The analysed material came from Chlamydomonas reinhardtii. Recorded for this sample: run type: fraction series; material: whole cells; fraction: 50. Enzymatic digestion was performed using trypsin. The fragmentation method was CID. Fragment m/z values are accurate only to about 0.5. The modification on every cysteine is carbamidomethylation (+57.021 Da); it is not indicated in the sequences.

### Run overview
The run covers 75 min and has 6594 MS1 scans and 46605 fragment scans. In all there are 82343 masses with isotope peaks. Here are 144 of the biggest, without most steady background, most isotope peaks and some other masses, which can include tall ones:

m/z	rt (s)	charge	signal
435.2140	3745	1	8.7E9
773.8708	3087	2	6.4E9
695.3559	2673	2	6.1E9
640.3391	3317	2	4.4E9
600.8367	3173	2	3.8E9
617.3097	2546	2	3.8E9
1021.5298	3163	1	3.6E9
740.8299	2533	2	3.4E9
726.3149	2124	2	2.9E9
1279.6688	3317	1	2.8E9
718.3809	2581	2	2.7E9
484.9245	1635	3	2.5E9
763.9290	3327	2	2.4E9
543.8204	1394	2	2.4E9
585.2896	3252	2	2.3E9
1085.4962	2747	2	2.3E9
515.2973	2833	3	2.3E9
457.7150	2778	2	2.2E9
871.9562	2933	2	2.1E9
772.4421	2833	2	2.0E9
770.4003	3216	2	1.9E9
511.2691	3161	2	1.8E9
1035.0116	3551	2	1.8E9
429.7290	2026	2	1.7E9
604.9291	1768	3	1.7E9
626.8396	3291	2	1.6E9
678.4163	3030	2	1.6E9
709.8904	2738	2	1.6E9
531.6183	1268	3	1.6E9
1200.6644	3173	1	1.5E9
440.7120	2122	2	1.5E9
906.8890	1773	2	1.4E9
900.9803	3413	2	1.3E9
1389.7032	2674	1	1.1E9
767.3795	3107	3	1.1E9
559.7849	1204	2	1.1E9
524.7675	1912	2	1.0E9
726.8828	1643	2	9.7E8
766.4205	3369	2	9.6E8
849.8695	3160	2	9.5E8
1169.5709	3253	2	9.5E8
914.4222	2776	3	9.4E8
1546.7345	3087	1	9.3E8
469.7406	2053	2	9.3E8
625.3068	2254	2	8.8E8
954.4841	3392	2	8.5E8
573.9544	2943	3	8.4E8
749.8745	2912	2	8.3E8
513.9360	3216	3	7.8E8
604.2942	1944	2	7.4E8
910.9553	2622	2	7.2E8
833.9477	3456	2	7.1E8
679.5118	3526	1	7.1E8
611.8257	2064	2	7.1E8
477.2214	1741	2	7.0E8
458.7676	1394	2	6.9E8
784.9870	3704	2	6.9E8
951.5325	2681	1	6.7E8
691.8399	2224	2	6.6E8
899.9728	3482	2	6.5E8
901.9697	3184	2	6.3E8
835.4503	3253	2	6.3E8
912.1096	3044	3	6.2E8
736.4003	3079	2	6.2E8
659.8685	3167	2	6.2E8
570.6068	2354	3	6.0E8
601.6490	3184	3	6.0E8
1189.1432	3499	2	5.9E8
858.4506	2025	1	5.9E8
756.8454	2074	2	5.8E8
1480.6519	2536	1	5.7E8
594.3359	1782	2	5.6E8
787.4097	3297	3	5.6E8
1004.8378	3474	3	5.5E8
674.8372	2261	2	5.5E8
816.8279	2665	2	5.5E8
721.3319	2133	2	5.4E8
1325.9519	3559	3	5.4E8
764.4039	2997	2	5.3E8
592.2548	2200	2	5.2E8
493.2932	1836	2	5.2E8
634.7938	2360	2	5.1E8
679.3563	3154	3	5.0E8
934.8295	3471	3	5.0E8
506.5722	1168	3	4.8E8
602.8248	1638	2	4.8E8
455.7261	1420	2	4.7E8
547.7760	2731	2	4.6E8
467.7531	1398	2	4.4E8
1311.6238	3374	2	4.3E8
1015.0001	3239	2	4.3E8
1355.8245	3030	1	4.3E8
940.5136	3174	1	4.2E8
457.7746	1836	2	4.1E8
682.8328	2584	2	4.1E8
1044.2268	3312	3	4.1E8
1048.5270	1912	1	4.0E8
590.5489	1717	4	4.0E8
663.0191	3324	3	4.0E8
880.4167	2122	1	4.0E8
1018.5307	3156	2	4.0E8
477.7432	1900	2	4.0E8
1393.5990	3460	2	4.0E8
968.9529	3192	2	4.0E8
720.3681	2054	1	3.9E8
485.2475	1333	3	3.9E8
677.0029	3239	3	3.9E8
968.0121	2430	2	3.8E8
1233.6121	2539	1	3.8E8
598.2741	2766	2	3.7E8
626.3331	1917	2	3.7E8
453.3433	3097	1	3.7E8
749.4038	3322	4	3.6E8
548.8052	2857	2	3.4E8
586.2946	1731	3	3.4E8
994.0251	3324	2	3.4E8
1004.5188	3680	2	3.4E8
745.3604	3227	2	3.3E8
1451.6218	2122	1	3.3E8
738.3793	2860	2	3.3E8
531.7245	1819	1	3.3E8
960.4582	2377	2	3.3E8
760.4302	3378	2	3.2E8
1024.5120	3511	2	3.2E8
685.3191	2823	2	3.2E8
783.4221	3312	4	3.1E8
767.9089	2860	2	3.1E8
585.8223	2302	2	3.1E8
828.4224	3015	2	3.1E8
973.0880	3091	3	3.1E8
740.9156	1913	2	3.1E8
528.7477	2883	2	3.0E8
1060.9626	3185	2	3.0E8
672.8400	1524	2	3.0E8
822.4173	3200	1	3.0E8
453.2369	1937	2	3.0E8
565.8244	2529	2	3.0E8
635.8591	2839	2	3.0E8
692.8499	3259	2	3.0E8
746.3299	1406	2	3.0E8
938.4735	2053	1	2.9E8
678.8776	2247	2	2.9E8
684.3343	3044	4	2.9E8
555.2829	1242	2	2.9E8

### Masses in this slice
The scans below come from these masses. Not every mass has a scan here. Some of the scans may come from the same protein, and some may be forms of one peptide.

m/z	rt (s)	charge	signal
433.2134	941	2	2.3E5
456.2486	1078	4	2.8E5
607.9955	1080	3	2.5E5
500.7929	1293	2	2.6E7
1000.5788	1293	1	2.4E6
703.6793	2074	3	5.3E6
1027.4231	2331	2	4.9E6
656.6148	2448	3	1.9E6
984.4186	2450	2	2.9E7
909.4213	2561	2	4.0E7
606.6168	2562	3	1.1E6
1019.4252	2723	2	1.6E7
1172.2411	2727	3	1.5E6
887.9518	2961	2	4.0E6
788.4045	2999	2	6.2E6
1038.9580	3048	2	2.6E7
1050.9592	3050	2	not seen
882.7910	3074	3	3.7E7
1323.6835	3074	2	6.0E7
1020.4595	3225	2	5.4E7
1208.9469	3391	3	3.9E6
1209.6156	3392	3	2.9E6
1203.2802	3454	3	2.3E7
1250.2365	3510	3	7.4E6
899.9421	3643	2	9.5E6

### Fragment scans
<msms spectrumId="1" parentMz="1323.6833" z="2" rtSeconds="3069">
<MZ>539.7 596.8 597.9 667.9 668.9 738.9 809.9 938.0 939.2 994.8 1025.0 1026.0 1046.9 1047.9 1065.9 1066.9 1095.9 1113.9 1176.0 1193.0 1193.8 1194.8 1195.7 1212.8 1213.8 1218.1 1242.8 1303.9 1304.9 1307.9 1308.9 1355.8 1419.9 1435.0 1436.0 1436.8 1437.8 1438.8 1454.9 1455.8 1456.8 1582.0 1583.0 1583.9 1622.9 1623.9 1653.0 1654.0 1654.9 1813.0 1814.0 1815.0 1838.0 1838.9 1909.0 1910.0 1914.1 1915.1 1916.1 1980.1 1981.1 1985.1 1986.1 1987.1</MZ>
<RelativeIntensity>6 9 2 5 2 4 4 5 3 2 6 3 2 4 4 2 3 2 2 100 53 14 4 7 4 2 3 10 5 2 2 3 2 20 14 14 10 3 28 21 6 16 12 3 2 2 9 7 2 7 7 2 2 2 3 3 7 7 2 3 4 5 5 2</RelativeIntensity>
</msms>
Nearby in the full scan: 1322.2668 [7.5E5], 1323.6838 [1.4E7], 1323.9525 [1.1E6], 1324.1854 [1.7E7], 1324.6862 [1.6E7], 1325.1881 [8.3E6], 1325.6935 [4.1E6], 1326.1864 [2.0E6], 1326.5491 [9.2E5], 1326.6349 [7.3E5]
Call: LVTGQYATCAFLEPASGAAAAGPPVVK (confidence 99%)
From: Regulator of chromosome condensation (CHLRE_08g370900v5, A0A2K3DH76)
Fragment ions:
596.8	y(6)
597.9	y(6) iso1
667.9	y(7)
668.9	y(7) iso1
738.9	y(8)
809.9	y(9)
938.0	y(11)
939.2	y(11) iso1
994.8	b(9)
1025.0	y(12)
1026.0	y(12) iso1
1095.9	y(13)
1193.0	y(14)
1193.8	y(14) iso1
1212.8	b(11)
1213.8	b(11) iso1
1218.1	y(25)++
1303.9	y(15)-H2O
1307.9	b(12)-H2O
1435.0	y(16)
1436.0	y(16) iso1
1454.9	b(13)
1455.8	b(13) iso1
1582.0	y(17)
1583.0	y(17) iso1
1622.9	b(15)
1623.9	b(15) iso1
1653.0	y(18)
1654.0	y(18) iso1
1813.0	y(19)
1814.0	y(19) iso1
1838.0	b(18)
1838.9	b(18) iso1
1909.0	b(19)
1910.0	b(19) iso1
1914.1	y(20)
1915.1	y(20) iso1
1980.1	b(20)
1981.1	b(20) iso1
1985.1	y(21)
1986.1	y(21) iso1

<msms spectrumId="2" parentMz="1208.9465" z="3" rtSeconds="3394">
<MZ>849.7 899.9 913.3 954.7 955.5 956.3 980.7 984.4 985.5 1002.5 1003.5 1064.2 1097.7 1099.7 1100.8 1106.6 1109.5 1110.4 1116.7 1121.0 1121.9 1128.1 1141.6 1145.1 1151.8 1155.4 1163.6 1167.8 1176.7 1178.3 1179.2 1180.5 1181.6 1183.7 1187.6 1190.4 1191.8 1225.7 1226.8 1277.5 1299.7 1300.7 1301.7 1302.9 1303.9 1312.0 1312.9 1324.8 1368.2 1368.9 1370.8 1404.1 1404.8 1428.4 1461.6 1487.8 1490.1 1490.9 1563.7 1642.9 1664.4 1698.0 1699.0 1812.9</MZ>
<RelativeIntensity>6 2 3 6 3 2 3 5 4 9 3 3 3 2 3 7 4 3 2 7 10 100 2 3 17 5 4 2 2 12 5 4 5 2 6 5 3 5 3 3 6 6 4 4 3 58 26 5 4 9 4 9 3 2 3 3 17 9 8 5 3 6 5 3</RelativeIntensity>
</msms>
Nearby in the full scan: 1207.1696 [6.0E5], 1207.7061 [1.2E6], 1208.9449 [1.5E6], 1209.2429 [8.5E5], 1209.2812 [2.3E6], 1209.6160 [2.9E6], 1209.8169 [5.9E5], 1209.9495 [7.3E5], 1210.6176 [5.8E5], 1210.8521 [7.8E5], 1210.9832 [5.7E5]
Call: GDAPGTM[+15.9949]GDALPAVDLGTGLTPLYVGAGGLHTCALLR at M+1 (confidence 95%)
From: Regulator of chromosome condensation (CHLRE_08g370900v5, A0A2K3DH76)
Fragment ions:
1002.5	b(11)
1003.5	b(11) iso1
1064.2	y(21)++
1097.7	y(10)
1099.7	b(12)
1178.3	y(23)++
1225.7	y(12)
1226.8	y(12) iso1
1312.0	y(26)++
1324.8	y(13)
1404.1	y(28)++
1490.1	y(30)++
1698.0	y(16)
1699.0	y(16) iso1

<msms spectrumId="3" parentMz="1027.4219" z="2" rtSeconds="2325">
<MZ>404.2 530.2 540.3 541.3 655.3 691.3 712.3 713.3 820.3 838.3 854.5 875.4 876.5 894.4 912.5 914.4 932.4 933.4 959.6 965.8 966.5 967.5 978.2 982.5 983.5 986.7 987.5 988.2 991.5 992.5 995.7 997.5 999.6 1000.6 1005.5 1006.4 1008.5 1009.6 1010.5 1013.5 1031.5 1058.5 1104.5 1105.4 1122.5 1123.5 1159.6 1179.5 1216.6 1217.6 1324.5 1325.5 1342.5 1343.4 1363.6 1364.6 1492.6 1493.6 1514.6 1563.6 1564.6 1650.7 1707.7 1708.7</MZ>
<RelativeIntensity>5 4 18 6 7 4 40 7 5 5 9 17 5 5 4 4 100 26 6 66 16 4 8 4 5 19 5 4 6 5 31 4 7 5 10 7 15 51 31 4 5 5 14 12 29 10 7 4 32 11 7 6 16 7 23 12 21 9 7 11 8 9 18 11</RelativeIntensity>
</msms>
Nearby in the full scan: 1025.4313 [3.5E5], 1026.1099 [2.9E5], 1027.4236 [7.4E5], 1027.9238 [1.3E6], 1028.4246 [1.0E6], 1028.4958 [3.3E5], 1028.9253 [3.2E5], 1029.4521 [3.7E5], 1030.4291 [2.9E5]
Call: CWGSAEM[+15.9949]GQVGYGDTTYR (confidence 99%)
From: Regulator of chromosome condensation (CHLRE_08g370900v5, A0A2K3DH76)
Fragment ions:
404.2	b(3)
540.3	y(4)
541.3	y(4) iso1
655.3	y(5)
691.3	b(6)
712.3	y(6)
713.3	y(6) iso1
820.3	b(7)-H2O
838.3	b(7)
854.5	y(16)++
875.4	y(7)
876.5	y(7) iso1
914.4	y(8)-H2O
932.4	y(8)
933.4	y(8) iso1
1005.5	b(9)-H2O
1013.5	y(9)-H2O
1031.5	y(9)
1104.5	b(10)-H2O
1122.5	b(10)
1123.5	b(10) iso1
1159.6	y(10)
1179.5	b(11)
1216.6	y(11)
1217.6	y(11) iso1
1324.5	b(12)-H2O
1342.5	b(12)
1343.4	b(12) iso1
1363.6	y(12)
1364.6	y(12) iso1
1492.6	y(13)
1493.6	y(13) iso1
1514.6	b(14)
1563.6	y(14)
1564.6	y(14) iso1
1650.7	y(15)
1707.7	y(16)
1708.7	y(16) iso1

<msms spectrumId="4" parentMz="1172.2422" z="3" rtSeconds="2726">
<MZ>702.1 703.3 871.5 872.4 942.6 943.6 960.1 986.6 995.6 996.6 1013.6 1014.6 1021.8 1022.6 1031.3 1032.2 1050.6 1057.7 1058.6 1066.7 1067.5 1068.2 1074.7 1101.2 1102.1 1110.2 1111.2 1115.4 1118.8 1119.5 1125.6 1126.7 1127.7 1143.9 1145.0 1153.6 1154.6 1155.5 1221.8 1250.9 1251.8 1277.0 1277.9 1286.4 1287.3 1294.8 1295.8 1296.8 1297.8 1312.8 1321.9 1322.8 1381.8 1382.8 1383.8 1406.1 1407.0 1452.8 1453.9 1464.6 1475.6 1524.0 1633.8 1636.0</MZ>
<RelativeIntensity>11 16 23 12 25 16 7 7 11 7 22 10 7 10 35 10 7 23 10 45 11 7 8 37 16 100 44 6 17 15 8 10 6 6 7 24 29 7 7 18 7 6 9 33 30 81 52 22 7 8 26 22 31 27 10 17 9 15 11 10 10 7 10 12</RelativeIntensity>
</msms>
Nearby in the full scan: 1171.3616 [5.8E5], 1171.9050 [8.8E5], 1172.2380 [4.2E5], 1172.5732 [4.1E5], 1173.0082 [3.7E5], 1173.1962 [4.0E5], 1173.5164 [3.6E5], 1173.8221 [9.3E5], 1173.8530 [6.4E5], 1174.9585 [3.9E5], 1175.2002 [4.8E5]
Call: AMHAASPPPAEEAEEEEAAAAASPAIAAPAPPPPAPK at M+2 (confidence 90%)
From: Uncharacterized protein (CHLRE_11g477100v5, A0A2K3D8F0)
Fragment ions:
703.3	y(7)
871.5	y(9)
872.4	y(9) iso1
942.6	y(10)
943.6	y(10) iso1
960.1	b(19)++
986.6	b(20)-H2O++
995.6	b(20)++ or y(11)-H2O
1013.6	y(11)
1014.6	y(11) iso1
1031.3	b(21)++
1066.7	b(22)++
1101.2	b(23)-H2O++
1110.2	b(23)++
1126.7	y(12)
1127.7	y(12) iso1
1153.6	y(25)-H2O++
1250.9	b(26)++
1286.4	b(27)++
1294.8	y(14)
1295.8	y(14) iso1
1312.8	b(28)-H2O++
1321.9	b(28)++
1381.8	y(15)
1382.8	y(15) iso1
1406.1	b(30)++
1452.8	y(16)
1453.9	y(16) iso1
1524.0	y(17)

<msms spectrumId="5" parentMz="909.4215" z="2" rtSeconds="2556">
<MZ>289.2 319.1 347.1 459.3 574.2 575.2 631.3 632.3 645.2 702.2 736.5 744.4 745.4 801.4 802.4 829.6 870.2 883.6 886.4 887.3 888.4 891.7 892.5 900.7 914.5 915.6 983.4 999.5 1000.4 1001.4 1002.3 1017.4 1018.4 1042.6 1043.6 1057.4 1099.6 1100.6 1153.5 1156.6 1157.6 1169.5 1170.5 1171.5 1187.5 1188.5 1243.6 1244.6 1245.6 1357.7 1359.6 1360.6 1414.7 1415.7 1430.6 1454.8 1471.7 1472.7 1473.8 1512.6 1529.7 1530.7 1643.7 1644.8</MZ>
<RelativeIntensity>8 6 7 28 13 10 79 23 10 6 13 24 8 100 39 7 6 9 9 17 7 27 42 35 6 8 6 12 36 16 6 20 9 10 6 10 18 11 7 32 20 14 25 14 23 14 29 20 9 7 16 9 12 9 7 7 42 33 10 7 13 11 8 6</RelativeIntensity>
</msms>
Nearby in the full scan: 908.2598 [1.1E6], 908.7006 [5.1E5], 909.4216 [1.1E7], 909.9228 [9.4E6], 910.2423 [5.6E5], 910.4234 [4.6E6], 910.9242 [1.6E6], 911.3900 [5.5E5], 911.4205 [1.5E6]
Call: CWGGNSGGQLGLGDAVNR (confidence 99%)
From: Regulator of chromosome condensation (CHLRE_08g370900v5, A0A2K3DH76)
Fragment ions:
289.2	y(2)
319.1	a(2)
347.1	b(2)
459.3	y(4)
574.2	y(5)
575.2	b(5)
631.3	y(6)
632.3	y(6) iso1
645.2	b(6)-NH3
702.2	b(7)-NH3
736.5	y(16)++
744.4	y(7)
745.4	y(7) iso1
801.4	y(8)
802.4	y(8) iso1
829.6	y(17)++
886.4	b(9)-H2O
887.3	b(9)-NH3
888.4	b(9)-NH3 iso1
900.7	precursor-H2O++
914.5	y(9)
999.5	b(10)-H2O
1000.4	b(10)-NH3
1001.4	b(10)-NH3 iso1
1017.4	b(10)
1018.4	b(10) iso1
1042.6	y(10)
1043.6	y(10) iso1
1057.4	b(11)-NH3
1099.6	y(11)
1100.6	y(11) iso1
1156.6	y(12)
1157.6	y(12) iso1
1169.5	b(12)-H2O
1170.5	b(12)-NH3
1171.5	b(12)-NH3 iso1
1187.5	b(12)
1188.5	b(12) iso1
1243.6	y(13)
1357.7	y(14)
1359.6	b(14)
1360.6	b(14) iso1
1414.7	y(15)
1415.7	y(15) iso1
1430.6	b(15)
1454.8	y(16)-NH3
1471.7	y(16)
1472.7	y(16) iso1
1512.6	b(16)-NH3
1529.7	b(16)
1530.7	b(16) iso1
1643.7	b(17)
1644.8	b(17) iso1

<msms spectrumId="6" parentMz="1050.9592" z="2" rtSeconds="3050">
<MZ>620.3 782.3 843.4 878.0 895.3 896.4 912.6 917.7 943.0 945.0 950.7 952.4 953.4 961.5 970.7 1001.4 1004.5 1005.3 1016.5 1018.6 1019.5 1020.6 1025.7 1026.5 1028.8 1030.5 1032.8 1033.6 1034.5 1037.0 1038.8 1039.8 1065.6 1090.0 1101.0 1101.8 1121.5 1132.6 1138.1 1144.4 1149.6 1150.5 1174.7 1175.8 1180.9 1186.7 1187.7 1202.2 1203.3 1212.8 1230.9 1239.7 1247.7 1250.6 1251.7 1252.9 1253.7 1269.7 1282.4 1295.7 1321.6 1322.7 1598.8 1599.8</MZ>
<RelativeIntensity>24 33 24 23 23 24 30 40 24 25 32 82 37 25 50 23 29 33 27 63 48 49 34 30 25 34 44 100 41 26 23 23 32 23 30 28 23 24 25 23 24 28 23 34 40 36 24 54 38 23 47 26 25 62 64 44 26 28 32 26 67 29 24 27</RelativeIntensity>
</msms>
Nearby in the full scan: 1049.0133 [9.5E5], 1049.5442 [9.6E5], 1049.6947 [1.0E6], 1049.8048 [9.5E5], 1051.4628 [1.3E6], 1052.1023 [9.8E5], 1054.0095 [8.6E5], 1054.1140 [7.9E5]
Call: CWGVNYAGQLGLEDM[+15.9949]DTR (confidence 99%)
From: Regulator of chromosome condensation (CHLRE_08g370900v5, A0A2K3DH76)
Fragment ions:
782.3	y(6)
878.0	y(16)++
895.3	y(7)
952.4	y(8)
953.4	y(8) iso1
1065.6	y(9)
1132.6	b(10)-NH3
1149.6	b(10)
1250.6	y(11)
1321.6	y(12)
1322.7	y(12) iso1
1598.8	y(14)
1599.8	y(14) iso1

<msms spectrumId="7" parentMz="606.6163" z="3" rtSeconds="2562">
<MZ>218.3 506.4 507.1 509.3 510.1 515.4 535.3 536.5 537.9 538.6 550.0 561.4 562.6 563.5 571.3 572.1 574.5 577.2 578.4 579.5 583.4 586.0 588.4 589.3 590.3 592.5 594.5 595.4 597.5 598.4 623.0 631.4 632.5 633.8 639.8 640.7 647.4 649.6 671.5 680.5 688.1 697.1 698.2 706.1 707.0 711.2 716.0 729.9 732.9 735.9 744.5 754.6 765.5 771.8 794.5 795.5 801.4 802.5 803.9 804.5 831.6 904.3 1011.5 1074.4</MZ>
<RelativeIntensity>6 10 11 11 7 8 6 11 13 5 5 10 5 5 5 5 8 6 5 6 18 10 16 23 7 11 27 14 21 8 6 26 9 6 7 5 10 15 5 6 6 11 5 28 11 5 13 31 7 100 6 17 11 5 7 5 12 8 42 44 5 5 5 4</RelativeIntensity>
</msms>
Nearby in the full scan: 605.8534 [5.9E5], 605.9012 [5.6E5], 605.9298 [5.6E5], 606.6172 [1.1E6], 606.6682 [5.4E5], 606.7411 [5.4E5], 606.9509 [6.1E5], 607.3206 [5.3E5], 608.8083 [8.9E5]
The same neutral mass as scan 5, at another charge and at about the same time. The peaks in common include that scan's y(6), y(7) and y(8).
Call: CWGGNSGGQLGLGDAVNR (confidence 90%)
From: Regulator of chromosome condensation (CHLRE_08g370900v5, A0A2K3DH76)
Fragment ions:
509.3	b(10)++
537.9	b(11)++
594.5	b(12)++
631.4	y(6)
632.5	y(6) iso1
680.5	b(14)++
716.0	b(15)++
735.9	y(16)++
744.5	y(7)
765.5	b(16)++
801.4	y(8)
802.5	y(8) iso1
904.3	b(9)
1074.4	b(11)

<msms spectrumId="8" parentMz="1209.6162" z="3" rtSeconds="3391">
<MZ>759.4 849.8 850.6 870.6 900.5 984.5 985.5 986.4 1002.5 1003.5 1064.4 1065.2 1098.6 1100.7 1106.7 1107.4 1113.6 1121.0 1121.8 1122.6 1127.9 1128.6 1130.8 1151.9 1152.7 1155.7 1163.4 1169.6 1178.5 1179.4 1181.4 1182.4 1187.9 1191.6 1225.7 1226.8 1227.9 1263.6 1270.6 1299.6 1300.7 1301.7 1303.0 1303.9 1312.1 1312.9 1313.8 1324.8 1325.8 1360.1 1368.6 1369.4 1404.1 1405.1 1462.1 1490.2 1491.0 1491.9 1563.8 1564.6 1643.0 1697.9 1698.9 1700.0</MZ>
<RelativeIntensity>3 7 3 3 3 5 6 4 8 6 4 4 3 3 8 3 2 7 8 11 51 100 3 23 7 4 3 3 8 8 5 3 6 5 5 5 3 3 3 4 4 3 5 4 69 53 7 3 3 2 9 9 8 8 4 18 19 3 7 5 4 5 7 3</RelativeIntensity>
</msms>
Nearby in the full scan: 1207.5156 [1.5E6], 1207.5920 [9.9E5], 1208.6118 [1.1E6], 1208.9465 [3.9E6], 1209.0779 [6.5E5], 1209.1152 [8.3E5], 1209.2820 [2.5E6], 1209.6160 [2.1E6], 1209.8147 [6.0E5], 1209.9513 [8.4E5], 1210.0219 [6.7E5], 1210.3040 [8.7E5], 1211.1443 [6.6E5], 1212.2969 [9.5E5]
Call: GDAPGTM[+15.9949]GDALPAVDLGTGLTPLYVGAGGLHTCALLR at M+3 (confidence 85%) or other (confidence 15%)
From: Regulator of chromosome condensation (CHLRE_08g370900v5, A0A2K3DH76)
Fragment ions:
870.6	y(7)
1002.5	b(11)
1003.5	b(11) iso1
1121.8	y(34)-H2O+++
1127.9	y(34)+++
1178.5	y(23)++
1225.7	y(12)
1226.8	y(12) iso1
1312.1	y(26)++ or b(29)-H2O++
1324.8	y(13)
1325.8	y(13) iso1
1368.6	y(27)++
1490.2	y(30)++
1697.9	y(16)

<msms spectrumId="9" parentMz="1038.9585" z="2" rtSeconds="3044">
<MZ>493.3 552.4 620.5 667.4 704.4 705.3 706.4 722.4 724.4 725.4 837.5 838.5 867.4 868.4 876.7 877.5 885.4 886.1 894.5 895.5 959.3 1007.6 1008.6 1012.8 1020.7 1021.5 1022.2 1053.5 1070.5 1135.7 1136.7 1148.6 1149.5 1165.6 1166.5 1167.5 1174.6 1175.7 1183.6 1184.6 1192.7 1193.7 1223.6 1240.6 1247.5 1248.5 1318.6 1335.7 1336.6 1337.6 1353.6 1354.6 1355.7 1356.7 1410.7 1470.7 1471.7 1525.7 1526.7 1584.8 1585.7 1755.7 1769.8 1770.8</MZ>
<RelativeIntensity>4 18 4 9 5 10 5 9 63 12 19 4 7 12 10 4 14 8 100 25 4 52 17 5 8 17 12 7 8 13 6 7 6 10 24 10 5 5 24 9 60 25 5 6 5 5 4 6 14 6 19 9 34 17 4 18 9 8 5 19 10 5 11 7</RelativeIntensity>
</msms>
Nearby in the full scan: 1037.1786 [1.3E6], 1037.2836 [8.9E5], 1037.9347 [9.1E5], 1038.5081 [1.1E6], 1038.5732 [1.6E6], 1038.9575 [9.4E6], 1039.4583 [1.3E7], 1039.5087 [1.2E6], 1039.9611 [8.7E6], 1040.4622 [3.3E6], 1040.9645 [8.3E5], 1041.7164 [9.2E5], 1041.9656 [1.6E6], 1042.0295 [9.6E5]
Call: CFGQNDYGQLGLGDTEFR (confidence 99%)
From: Regulator of chromosome condensation (CHLRE_08g370900v5, A0A2K3DH76)
Fragment ions:
493.3	b(4)
552.4	y(4)
667.4	y(5)
704.4	b(6)-H2O
705.3	b(6)-NH3
722.4	b(6)
724.4	y(6)
725.4	y(6) iso1
837.5	y(7)
838.5	y(7) iso1
867.4	b(7)-H2O
868.4	b(7)-NH3
885.4	b(7)
894.5	y(8)
895.5	y(8) iso1
959.3	y(17)++
1007.6	y(9)
1008.6	y(9) iso1
1053.5	b(9)-NH3
1070.5	b(9)
1135.7	y(10)
1136.7	y(10) iso1
1165.6	b(10)-H2O
1166.5	b(10)-NH3
1167.5	b(10)-NH3 iso1
1174.6	y(11)-H2O
1183.6	b(10)
1184.6	b(10) iso1
1192.7	y(11)
1193.7	y(11) iso1
1223.6	b(11)-NH3
1240.6	b(11)
1335.7	b(12)-H2O
1336.6	b(12)-NH3
1337.6	b(12)-NH3 iso1
1353.6	b(12)
1354.6	b(12) iso1
1355.7	y(12)
1356.7	y(12) iso1
1410.7	b(13)
1470.7	y(13)
1471.7	y(13) iso1
1525.7	b(14)
1526.7	b(14) iso1
1584.8	y(14)
1585.7	y(14) iso1
1755.7	b(16)
1769.8	y(16)
1770.8	y(16) iso1

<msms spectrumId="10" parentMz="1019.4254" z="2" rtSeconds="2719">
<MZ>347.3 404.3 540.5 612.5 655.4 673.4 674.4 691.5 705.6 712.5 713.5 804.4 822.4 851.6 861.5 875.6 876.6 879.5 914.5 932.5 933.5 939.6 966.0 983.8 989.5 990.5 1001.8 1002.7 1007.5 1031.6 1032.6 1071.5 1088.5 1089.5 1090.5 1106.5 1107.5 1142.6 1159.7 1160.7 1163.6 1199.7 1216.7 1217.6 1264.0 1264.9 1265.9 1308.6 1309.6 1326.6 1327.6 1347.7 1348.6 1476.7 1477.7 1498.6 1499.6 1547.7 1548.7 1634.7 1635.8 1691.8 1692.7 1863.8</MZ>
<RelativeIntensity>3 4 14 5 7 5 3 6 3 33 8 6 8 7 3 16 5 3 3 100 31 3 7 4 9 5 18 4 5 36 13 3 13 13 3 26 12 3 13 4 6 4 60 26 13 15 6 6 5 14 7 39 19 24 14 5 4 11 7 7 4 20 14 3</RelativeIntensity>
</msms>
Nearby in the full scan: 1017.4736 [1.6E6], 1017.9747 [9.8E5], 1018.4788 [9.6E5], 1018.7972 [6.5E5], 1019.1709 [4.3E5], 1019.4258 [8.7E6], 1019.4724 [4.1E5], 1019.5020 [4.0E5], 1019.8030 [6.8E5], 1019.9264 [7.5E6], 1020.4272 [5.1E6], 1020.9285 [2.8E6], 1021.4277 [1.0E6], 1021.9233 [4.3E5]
Compared with scan 3, this peptide measures about 15.99 Da lighter. The peaks in common include scan 3's y(4), y(5), y(6), y(7), y(8), y(9), y(10) and y(11). Moved by the same mass: that scan's b(7) to 822.4, b(10) to 1106.5, b(11) to 1163.6, b(12) to 1326.6, b(14) to 1498.6.
Call: CWGSAEMGQVGYGDTTYR (confidence 99%)
From: Regulator of chromosome condensation (CHLRE_08g370900v5, A0A2K3DH76)
Fragment ions:
347.3	b(2)
404.3	b(3)
540.5	y(4)
655.4	y(5)
673.4	b(6)-H2O
691.5	b(6)
712.5	y(6)
713.5	y(6) iso1
804.4	b(7)-H2O
822.4	b(7)
861.5	b(8)-H2O
875.6	y(7)
876.6	y(7) iso1
879.5	b(8)
914.5	y(8)-H2O
932.5	y(8)
933.5	y(8) iso1
939.6	y(17)++
989.5	b(9)-H2O
1007.5	b(9)
1031.6	y(9)
1032.6	y(9) iso1
1088.5	b(10)-H2O
1089.5	b(10)-NH3
1090.5	b(10)-NH3 iso1
1106.5	b(10)
1107.5	b(10) iso1
1142.6	y(10)-NH3
1159.7	y(10)
1160.7	y(10) iso1
1163.6	b(11)
1199.7	y(11)-NH3
1216.7	y(11)
1217.6	y(11) iso1
1308.6	b(12)-H2O
1326.6	b(12)
1327.6	b(12) iso1
1347.7	y(12)
1348.6	y(12) iso1
1476.7	y(13)
1477.7	y(13) iso1
1498.6	b(14)
1499.6	b(14) iso1
1547.7	y(14)
1548.7	y(14) iso1
1634.7	y(15)
1635.8	y(15) iso1
1691.8	y(16)
1692.7	y(16) iso1
1863.8	b(17)

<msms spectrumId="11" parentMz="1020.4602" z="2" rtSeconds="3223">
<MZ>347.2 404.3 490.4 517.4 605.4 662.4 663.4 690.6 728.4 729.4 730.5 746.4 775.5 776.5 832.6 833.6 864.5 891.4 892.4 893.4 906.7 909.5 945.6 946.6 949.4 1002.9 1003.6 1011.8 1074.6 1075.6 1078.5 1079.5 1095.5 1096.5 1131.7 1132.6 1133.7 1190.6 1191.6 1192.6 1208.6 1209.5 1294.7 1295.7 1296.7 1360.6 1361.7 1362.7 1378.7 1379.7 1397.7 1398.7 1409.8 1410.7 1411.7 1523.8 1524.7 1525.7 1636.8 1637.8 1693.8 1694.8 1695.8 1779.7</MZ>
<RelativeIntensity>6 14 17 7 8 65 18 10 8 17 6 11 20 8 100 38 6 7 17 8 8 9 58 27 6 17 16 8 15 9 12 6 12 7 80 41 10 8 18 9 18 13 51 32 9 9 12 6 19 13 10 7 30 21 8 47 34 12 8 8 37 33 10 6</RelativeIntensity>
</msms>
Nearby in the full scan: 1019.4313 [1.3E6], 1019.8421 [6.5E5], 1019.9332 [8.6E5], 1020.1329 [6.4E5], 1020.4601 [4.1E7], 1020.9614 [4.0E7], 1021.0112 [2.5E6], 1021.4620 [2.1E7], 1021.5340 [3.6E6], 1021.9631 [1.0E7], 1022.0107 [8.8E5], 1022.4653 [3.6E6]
Call: CWGLNDYGELGLGDEVSR (confidence 99%)
From: Regulator of chromosome condensation (CHLRE_08g370900v5, A0A2K3DH76)
Fragment ions:
347.2	b(2)
404.3	b(3)
490.4	y(4)
517.4	b(4)
605.4	y(5)
662.4	y(6)
663.4	y(6) iso1
728.4	b(6)-H2O
729.4	b(6)-NH3
730.5	b(6)-NH3 iso1
746.4	b(6)
775.5	y(7)
776.5	y(7) iso1
832.6	y(8)
833.6	y(8) iso1
891.4	b(7)-H2O
892.4	b(7)-NH3
893.4	b(7)-NH3 iso1
909.5	b(7)
945.6	y(9)
946.6	y(9) iso1
949.4	b(8)-NH3
1011.8	precursor-H2O++
1074.6	y(10)
1075.6	y(10) iso1
1078.5	b(9)-NH3
1079.5	b(9)-NH3 iso1
1095.5	b(9)
1096.5	b(9) iso1
1131.7	y(11)
1132.6	y(11) iso1
1190.6	b(10)-H2O
1191.6	b(10)-NH3
1192.6	b(10)-NH3 iso1
1208.6	b(10)
1209.5	b(10) iso1
1294.7	y(12)
1295.7	y(12) iso1
1360.6	b(12)-H2O
1361.7	b(12)-NH3
1362.7	b(12)-NH3 iso1
1378.7	b(12)
1379.7	b(12) iso1
1409.8	y(13)
1410.7	y(13) iso1
1523.8	y(14)
1524.7	y(14) iso1
1636.8	y(15)
1637.8	y(15) iso1
1693.8	y(16)
1694.8	y(16) iso1

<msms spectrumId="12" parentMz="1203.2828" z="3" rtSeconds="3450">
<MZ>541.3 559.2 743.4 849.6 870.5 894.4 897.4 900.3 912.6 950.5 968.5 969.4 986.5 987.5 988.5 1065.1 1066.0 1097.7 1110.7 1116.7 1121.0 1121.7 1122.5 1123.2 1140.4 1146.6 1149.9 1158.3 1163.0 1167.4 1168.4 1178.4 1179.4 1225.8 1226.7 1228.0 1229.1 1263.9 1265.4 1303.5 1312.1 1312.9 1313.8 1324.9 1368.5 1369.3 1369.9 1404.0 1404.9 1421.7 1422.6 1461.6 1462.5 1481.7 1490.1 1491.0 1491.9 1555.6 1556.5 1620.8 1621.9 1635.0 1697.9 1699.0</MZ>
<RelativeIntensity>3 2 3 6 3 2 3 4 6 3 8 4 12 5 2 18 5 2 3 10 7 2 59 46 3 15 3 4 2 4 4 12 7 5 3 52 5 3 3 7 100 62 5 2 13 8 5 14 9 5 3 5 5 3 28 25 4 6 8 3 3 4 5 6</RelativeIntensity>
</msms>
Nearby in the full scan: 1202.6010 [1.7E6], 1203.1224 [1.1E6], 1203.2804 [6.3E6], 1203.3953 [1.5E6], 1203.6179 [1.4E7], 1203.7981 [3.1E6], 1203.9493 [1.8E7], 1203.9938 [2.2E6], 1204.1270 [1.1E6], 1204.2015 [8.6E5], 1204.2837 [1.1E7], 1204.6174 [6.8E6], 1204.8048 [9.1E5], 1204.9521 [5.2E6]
Call: GDAPGTMGDALPAVDLGTGLTPLYVGAGGLHTCALLR (confidence 90%)
From: Regulator of chromosome condensation (CHLRE_08g370900v5, A0A2K3DH76)
Fragment ions:
870.5	y(7)
986.5	b(11)
987.5	b(11) iso1
1065.1	y(32)-H2O+++
1097.7	y(10)
1116.7	y(34)-NH3+++ or y(34)-H2O+++
1122.5	y(34)+++
1178.4	y(23)++
1225.8	y(12)
1226.7	y(12) iso1
1228.0	y(24)++
1312.1	y(26)++
1368.5	b(15) or y(27)++
1404.0	y(28)++
1461.6	y(29)++
1481.7	b(16)
1490.1	y(30)++
1555.6	y(31)++
1697.9	y(16)
1699.0	y(16) iso1

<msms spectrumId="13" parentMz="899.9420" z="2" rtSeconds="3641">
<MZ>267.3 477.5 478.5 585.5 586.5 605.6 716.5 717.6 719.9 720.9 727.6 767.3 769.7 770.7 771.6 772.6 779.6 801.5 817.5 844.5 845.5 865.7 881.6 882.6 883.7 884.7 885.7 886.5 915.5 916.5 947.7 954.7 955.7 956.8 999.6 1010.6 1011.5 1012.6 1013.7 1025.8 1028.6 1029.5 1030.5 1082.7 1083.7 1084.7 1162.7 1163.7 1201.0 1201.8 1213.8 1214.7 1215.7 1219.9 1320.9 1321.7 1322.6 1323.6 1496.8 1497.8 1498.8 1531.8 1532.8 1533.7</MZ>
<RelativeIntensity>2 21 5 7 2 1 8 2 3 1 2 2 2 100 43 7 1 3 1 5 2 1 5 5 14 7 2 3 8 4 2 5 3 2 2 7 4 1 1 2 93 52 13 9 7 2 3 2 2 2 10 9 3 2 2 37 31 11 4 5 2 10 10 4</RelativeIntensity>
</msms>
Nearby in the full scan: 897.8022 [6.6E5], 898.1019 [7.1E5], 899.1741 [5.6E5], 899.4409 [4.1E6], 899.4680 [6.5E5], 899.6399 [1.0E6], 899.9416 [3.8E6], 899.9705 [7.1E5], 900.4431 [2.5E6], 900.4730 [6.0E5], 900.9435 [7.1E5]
Call: GDEPGEMGAALPPVPITF at M+1 (confidence 99%)
From: Regulator of chromosome condensation (CHLRE_08g370900v5, A0A2K3DH76)
Fragment ions:
267.3	y(2)
477.5	y(4)
478.5	y(4) iso1
585.5	b(6)
586.5	b(6) iso1
716.5	b(7)
717.6	b(7) iso1
770.7	y(7)
771.6	y(7) iso1
844.5	b(9)
845.5	b(9) iso1
883.7	y(8)
884.7	y(8) iso1
915.5	b(10)
916.5	b(10) iso1
954.7	y(9)
955.7	y(9) iso1
1010.6	b(11)-H2O
1011.5	b(11)-H2O iso1
1028.6	b(11)
1029.5	b(11) iso1
1082.7	y(11)
1083.7	y(11) iso1
1213.8	y(12)
1214.7	y(12) iso1
1321.7	b(14)
1322.6	b(14) iso1
1496.8	y(15)
1497.8	y(15) iso1
1531.8	b(16)
1532.8	b(16) iso1

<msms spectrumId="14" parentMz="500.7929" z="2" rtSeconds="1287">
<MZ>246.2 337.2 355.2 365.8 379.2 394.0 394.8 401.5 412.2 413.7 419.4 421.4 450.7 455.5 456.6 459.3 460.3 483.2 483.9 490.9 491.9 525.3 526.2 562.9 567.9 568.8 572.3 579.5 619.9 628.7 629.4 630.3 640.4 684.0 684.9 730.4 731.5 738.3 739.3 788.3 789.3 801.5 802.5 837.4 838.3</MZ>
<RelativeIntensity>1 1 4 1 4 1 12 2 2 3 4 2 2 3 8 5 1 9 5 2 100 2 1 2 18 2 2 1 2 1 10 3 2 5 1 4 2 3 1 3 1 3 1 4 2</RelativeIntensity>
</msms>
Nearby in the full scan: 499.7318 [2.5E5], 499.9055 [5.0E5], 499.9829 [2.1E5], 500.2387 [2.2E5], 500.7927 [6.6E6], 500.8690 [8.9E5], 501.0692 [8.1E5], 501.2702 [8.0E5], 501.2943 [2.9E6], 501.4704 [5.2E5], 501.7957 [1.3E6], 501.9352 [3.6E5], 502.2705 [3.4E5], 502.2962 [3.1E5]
Call: QAATGLNVVK (confidence 99%)
From: Regulator of chromosome condensation (CHLRE_08g370900v5, A0A2K3DH76)
Fragment ions:
355.2	b(4)-NH3
401.5	y(8)++
459.3	y(4)
460.3	y(4) iso1
491.9	precursor-H2O++
525.3	b(6)-NH3
629.4	y(6)
630.3	y(6) iso1
730.4	y(7)
731.5	y(7) iso1
738.3	b(8)-NH3
739.3	b(8)-NH3 iso1
801.5	y(8)
802.5	y(8) iso1
837.4	b(9)-NH3
838.3	b(9)-NH3 iso1

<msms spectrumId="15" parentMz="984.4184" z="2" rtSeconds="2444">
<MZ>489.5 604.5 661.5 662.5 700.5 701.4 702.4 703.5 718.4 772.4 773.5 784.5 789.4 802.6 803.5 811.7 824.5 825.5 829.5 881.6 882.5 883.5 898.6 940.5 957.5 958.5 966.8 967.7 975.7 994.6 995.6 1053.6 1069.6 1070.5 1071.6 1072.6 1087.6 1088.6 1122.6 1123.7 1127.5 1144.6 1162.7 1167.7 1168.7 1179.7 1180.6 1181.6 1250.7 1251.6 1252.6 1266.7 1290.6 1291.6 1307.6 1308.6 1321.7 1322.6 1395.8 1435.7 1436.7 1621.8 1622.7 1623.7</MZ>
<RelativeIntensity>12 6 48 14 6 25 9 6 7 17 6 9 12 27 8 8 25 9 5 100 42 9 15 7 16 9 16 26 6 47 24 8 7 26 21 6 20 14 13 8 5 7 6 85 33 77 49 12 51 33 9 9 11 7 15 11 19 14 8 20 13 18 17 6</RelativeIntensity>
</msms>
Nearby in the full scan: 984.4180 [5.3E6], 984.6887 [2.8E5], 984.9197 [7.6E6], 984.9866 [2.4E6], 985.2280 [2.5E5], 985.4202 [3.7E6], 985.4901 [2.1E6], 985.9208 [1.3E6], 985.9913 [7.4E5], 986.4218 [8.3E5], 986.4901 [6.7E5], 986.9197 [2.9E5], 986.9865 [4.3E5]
Call: CWGENAAGQLGYGDENAR (confidence 99%)
From: Regulator of chromosome condensation (CHLRE_08g370900v5, A0A2K3DH76)
Fragment ions:
489.5	y(4)
604.5	y(5)
661.5	y(6)
662.5	y(6) iso1
700.5	b(6)-H2O
701.4	b(6)-NH3
702.4	b(6)-NH3 iso1
718.4	b(6)
772.4	b(7)-NH3
773.5	b(7)-NH3 iso1
789.4	b(7)
811.7	y(16)++
824.5	y(7)
825.5	y(7) iso1
829.5	b(8)-NH3
881.6	y(8)
882.5	y(8) iso1
957.5	b(9)-NH3
958.5	b(9)-NH3 iso1
975.7	precursor-H2O++
994.6	y(9)
995.6	y(9) iso1
1069.6	b(10)-H2O
1070.5	b(10)-NH3
1071.6	b(10)-NH3 iso1
1087.6	b(10)
1088.6	b(10) iso1
1122.6	y(10)
1123.7	y(10) iso1
1127.5	b(11)-NH3
1144.6	b(11)
1162.7	y(11)-NH3
1179.7	y(11)
1180.6	y(11) iso1
1250.7	y(12)
1251.6	y(12) iso1
1290.6	b(12)-NH3
1291.6	b(12)-NH3 iso1
1307.6	b(12)
1308.6	b(12) iso1
1321.7	y(13)
1322.6	y(13) iso1
1435.7	y(14)
1436.7	y(14) iso1
1621.8	y(16)
1622.7	y(16) iso1

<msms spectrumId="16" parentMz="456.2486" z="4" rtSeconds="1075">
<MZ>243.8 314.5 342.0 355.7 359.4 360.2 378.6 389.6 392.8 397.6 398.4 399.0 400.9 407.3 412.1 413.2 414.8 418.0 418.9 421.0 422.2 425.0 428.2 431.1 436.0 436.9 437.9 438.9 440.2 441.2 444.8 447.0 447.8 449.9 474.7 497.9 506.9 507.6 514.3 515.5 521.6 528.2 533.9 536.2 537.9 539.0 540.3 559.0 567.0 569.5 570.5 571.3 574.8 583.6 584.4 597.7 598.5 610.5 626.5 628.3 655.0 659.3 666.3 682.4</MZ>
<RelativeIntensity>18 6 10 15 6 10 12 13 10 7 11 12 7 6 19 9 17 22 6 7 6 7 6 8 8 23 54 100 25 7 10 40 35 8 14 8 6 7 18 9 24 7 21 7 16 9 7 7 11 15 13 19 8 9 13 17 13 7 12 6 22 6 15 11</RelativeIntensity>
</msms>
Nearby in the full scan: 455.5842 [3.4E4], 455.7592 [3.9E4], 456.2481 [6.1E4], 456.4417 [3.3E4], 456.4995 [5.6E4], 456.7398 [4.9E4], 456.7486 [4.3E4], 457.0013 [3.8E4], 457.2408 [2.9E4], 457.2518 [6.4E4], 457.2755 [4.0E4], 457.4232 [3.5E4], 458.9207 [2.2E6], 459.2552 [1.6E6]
Call: FRPIGGGATHPAGSGVAAAK (confidence 99%)
From: Uncharacterized protein (CHLRE_11g477100v5, A0A2K3D8F0)
Fragment ions:
360.2	y(4)
414.8	y(10)++
497.9	b(10)++
514.3	b(4)
533.9	y(12)++
569.5	y(13)++
571.3	b(5)
626.5	y(15)++
628.3	b(6)
655.0	y(16)++
682.4	b(15)++

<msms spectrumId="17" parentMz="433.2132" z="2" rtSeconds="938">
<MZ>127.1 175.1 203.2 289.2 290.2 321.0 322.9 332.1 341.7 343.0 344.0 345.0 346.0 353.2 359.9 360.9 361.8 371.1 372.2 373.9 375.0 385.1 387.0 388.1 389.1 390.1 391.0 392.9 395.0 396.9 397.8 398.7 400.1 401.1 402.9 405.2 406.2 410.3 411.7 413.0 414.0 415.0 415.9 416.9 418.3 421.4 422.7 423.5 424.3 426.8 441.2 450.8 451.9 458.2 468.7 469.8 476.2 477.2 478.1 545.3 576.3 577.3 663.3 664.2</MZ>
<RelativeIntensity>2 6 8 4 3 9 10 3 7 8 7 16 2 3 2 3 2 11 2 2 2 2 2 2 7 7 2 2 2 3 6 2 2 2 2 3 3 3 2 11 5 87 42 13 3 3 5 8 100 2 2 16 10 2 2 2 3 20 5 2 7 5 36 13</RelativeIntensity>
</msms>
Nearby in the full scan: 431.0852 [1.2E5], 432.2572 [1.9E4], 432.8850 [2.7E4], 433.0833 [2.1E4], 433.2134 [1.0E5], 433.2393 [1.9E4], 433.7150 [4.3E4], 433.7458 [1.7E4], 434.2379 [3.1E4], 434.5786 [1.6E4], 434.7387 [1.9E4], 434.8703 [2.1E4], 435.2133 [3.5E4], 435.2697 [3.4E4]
Call: AMSVSTGGR (confidence 99%)
From: Regulator of chromosome condensation (CHLRE_08g370900v5, A0A2K3DH76)
Fragment ions:
203.2	b(2)
289.2	y(3)
332.1	y(7)++
371.1	b(4)-H2O
389.1	b(4)
424.3	precursor-H2O++
476.2	b(5)
477.2	y(5)
478.1	y(5) iso1
576.3	y(6)
663.3	y(7)
664.2	y(7) iso1

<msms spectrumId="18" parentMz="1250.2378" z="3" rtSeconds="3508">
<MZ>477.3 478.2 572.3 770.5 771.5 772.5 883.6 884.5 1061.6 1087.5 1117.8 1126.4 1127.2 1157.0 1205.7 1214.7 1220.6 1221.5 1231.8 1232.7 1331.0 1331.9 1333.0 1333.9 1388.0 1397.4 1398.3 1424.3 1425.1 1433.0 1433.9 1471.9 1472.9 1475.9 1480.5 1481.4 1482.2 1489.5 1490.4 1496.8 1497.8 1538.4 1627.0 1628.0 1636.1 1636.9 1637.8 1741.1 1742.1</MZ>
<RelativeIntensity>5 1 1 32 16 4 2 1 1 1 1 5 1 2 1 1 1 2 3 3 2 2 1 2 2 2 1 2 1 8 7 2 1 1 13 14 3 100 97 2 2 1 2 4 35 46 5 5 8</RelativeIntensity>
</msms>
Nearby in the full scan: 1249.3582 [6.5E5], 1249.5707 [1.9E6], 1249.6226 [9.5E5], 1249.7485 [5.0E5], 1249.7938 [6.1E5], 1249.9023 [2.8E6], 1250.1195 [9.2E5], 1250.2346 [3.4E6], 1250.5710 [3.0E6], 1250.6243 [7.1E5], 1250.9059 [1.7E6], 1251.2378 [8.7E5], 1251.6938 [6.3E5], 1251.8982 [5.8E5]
Call: CWGENAAGQLGYGDENARGDEPGEMGAALPPVPITF at M+2 (confidence 50%) or CWGENAAGQLGYGDEN[+0.9840]ARGDEPGEMGAALPPVPITF at M+1 (confidence 25%) or CWGEN[+0.9840]AAGQLGYGDENARGDEPGEMGAALPPVPITF at M+1 (confidence 10%) or other (confidence 15%)
From: Regulator of chromosome condensation (CHLRE_08g370900v5, A0A2K3DH76)
Fragment ions for the leading candidate:
477.3	y(4)
478.2	y(4) iso1
770.5	y(7)
771.5	y(7) iso1
883.6	y(8)
884.5	y(8) iso1
1087.5	b(10)
1331.0	y(26)++
1433.0	b(28)++
1480.5	b(29)-H2O++ or b(29)-NH3++
1489.5	b(29)++
1496.8	y(15)
1497.8	y(15) iso1
1636.1	b(32)++

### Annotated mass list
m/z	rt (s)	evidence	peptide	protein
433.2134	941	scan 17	AMSVSTGGR	Regulator of chromosome condensation (A0A2K3DH76)
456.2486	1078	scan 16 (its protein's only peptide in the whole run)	FRPIGGGATHPAGSGVAAAK	Uncharacterized protein (A0A2K3D8F0) (rests on one peptide)
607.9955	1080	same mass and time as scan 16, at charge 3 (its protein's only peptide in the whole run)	FRPIGGGATHPAGSGVAAAK	Uncharacterized protein (A0A2K3D8F0) (rests on one peptide)
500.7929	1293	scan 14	QAATGLNVVK	Regulator of chromosome condensation (A0A2K3DH76)
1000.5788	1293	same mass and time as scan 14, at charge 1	QAATGLNVVK	Regulator of chromosome condensation (A0A2K3DH76)
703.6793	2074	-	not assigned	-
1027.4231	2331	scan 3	CWGSAEM[+15.9949]GQVGYGDTTYR	Regulator of chromosome condensation (A0A2K3DH76)
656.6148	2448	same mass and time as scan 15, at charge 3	CWGENAAGQLGYGDENAR	Regulator of chromosome condensation (A0A2K3DH76)
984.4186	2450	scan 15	CWGENAAGQLGYGDENAR	Regulator of chromosome condensation (A0A2K3DH76)
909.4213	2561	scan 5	CWGGNSGGQLGLGDAVNR	Regulator of chromosome condensation (A0A2K3DH76)
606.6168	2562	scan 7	CWGGNSGGQLGLGDAVNR	Regulator of chromosome condensation (A0A2K3DH76)
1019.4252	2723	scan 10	CWGSAEMGQVGYGDTTYR	Regulator of chromosome condensation (A0A2K3DH76)
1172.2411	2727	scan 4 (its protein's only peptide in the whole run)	AMHAASPPPAEEAEEEEAAAAASPAIAAPAPPPPAPK at M+2	Uncharacterized protein (A0A2K3D8F0) (rests on one peptide)
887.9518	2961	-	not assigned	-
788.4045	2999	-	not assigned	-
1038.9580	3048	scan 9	CFGQNDYGQLGLGDTEFR	Regulator of chromosome condensation (A0A2K3DH76)
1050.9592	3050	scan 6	CWGVNYAGQLGLEDM[+15.9949]DTR	Regulator of chromosome condensation (A0A2K3DH76)
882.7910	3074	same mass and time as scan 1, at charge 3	LVTGQYATCAFLEPASGAAAAGPPVVK	Regulator of chromosome condensation (A0A2K3DH76)
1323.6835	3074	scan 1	LVTGQYATCAFLEPASGAAAAGPPVVK	Regulator of chromosome condensation (A0A2K3DH76)
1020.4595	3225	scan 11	CWGLNDYGELGLGDEVSR	Regulator of chromosome condensation (A0A2K3DH76)
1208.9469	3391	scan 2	GDAPGTM[+15.9949]GDALPAVDLGTGLTPLYVGAGGLHTCALLR at M+1	Regulator of chromosome condensation (A0A2K3DH76)
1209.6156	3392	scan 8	GDAPGTM[+15.9949]GDALPAVDLGTGLTPLYVGAGGLHTCALLR at M+3	Regulator of chromosome condensation (A0A2K3DH76)
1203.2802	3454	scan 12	GDAPGTMGDALPAVDLGTGLTPLYVGAGGLHTCALLR	Regulator of chromosome condensation (A0A2K3DH76)
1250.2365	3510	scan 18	CWGENAAGQLGYGDENARGDEPGEMGAALPPVPITF at M+2 (uncertain)	Regulator of chromosome condensation (A0A2K3DH76)
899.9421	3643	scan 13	GDEPGEMGAALPPVPITF at M+1	Regulator of chromosome condensation (A0A2K3DH76)

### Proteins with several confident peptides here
- Scans 1, 2, 3, 5, 6, 7, 8, 9, 10, 11, 12, 13, 14, 15, 17 and 18: 12 peptides of Regulator of chromosome condensation (CHLRE_08g370900v5, A0A2K3DH76). These scans cover residues 165-173, 185-202, 250-332, 379-396, 421-447, 516-533 and 581-616 of its 616 residues.
- Scans 4 and 16: 2 peptides of Uncharacterized protein (CHLRE_11g477100v5, A0A2K3D8F0). These scans cover residues 479-535 of its 574 residues.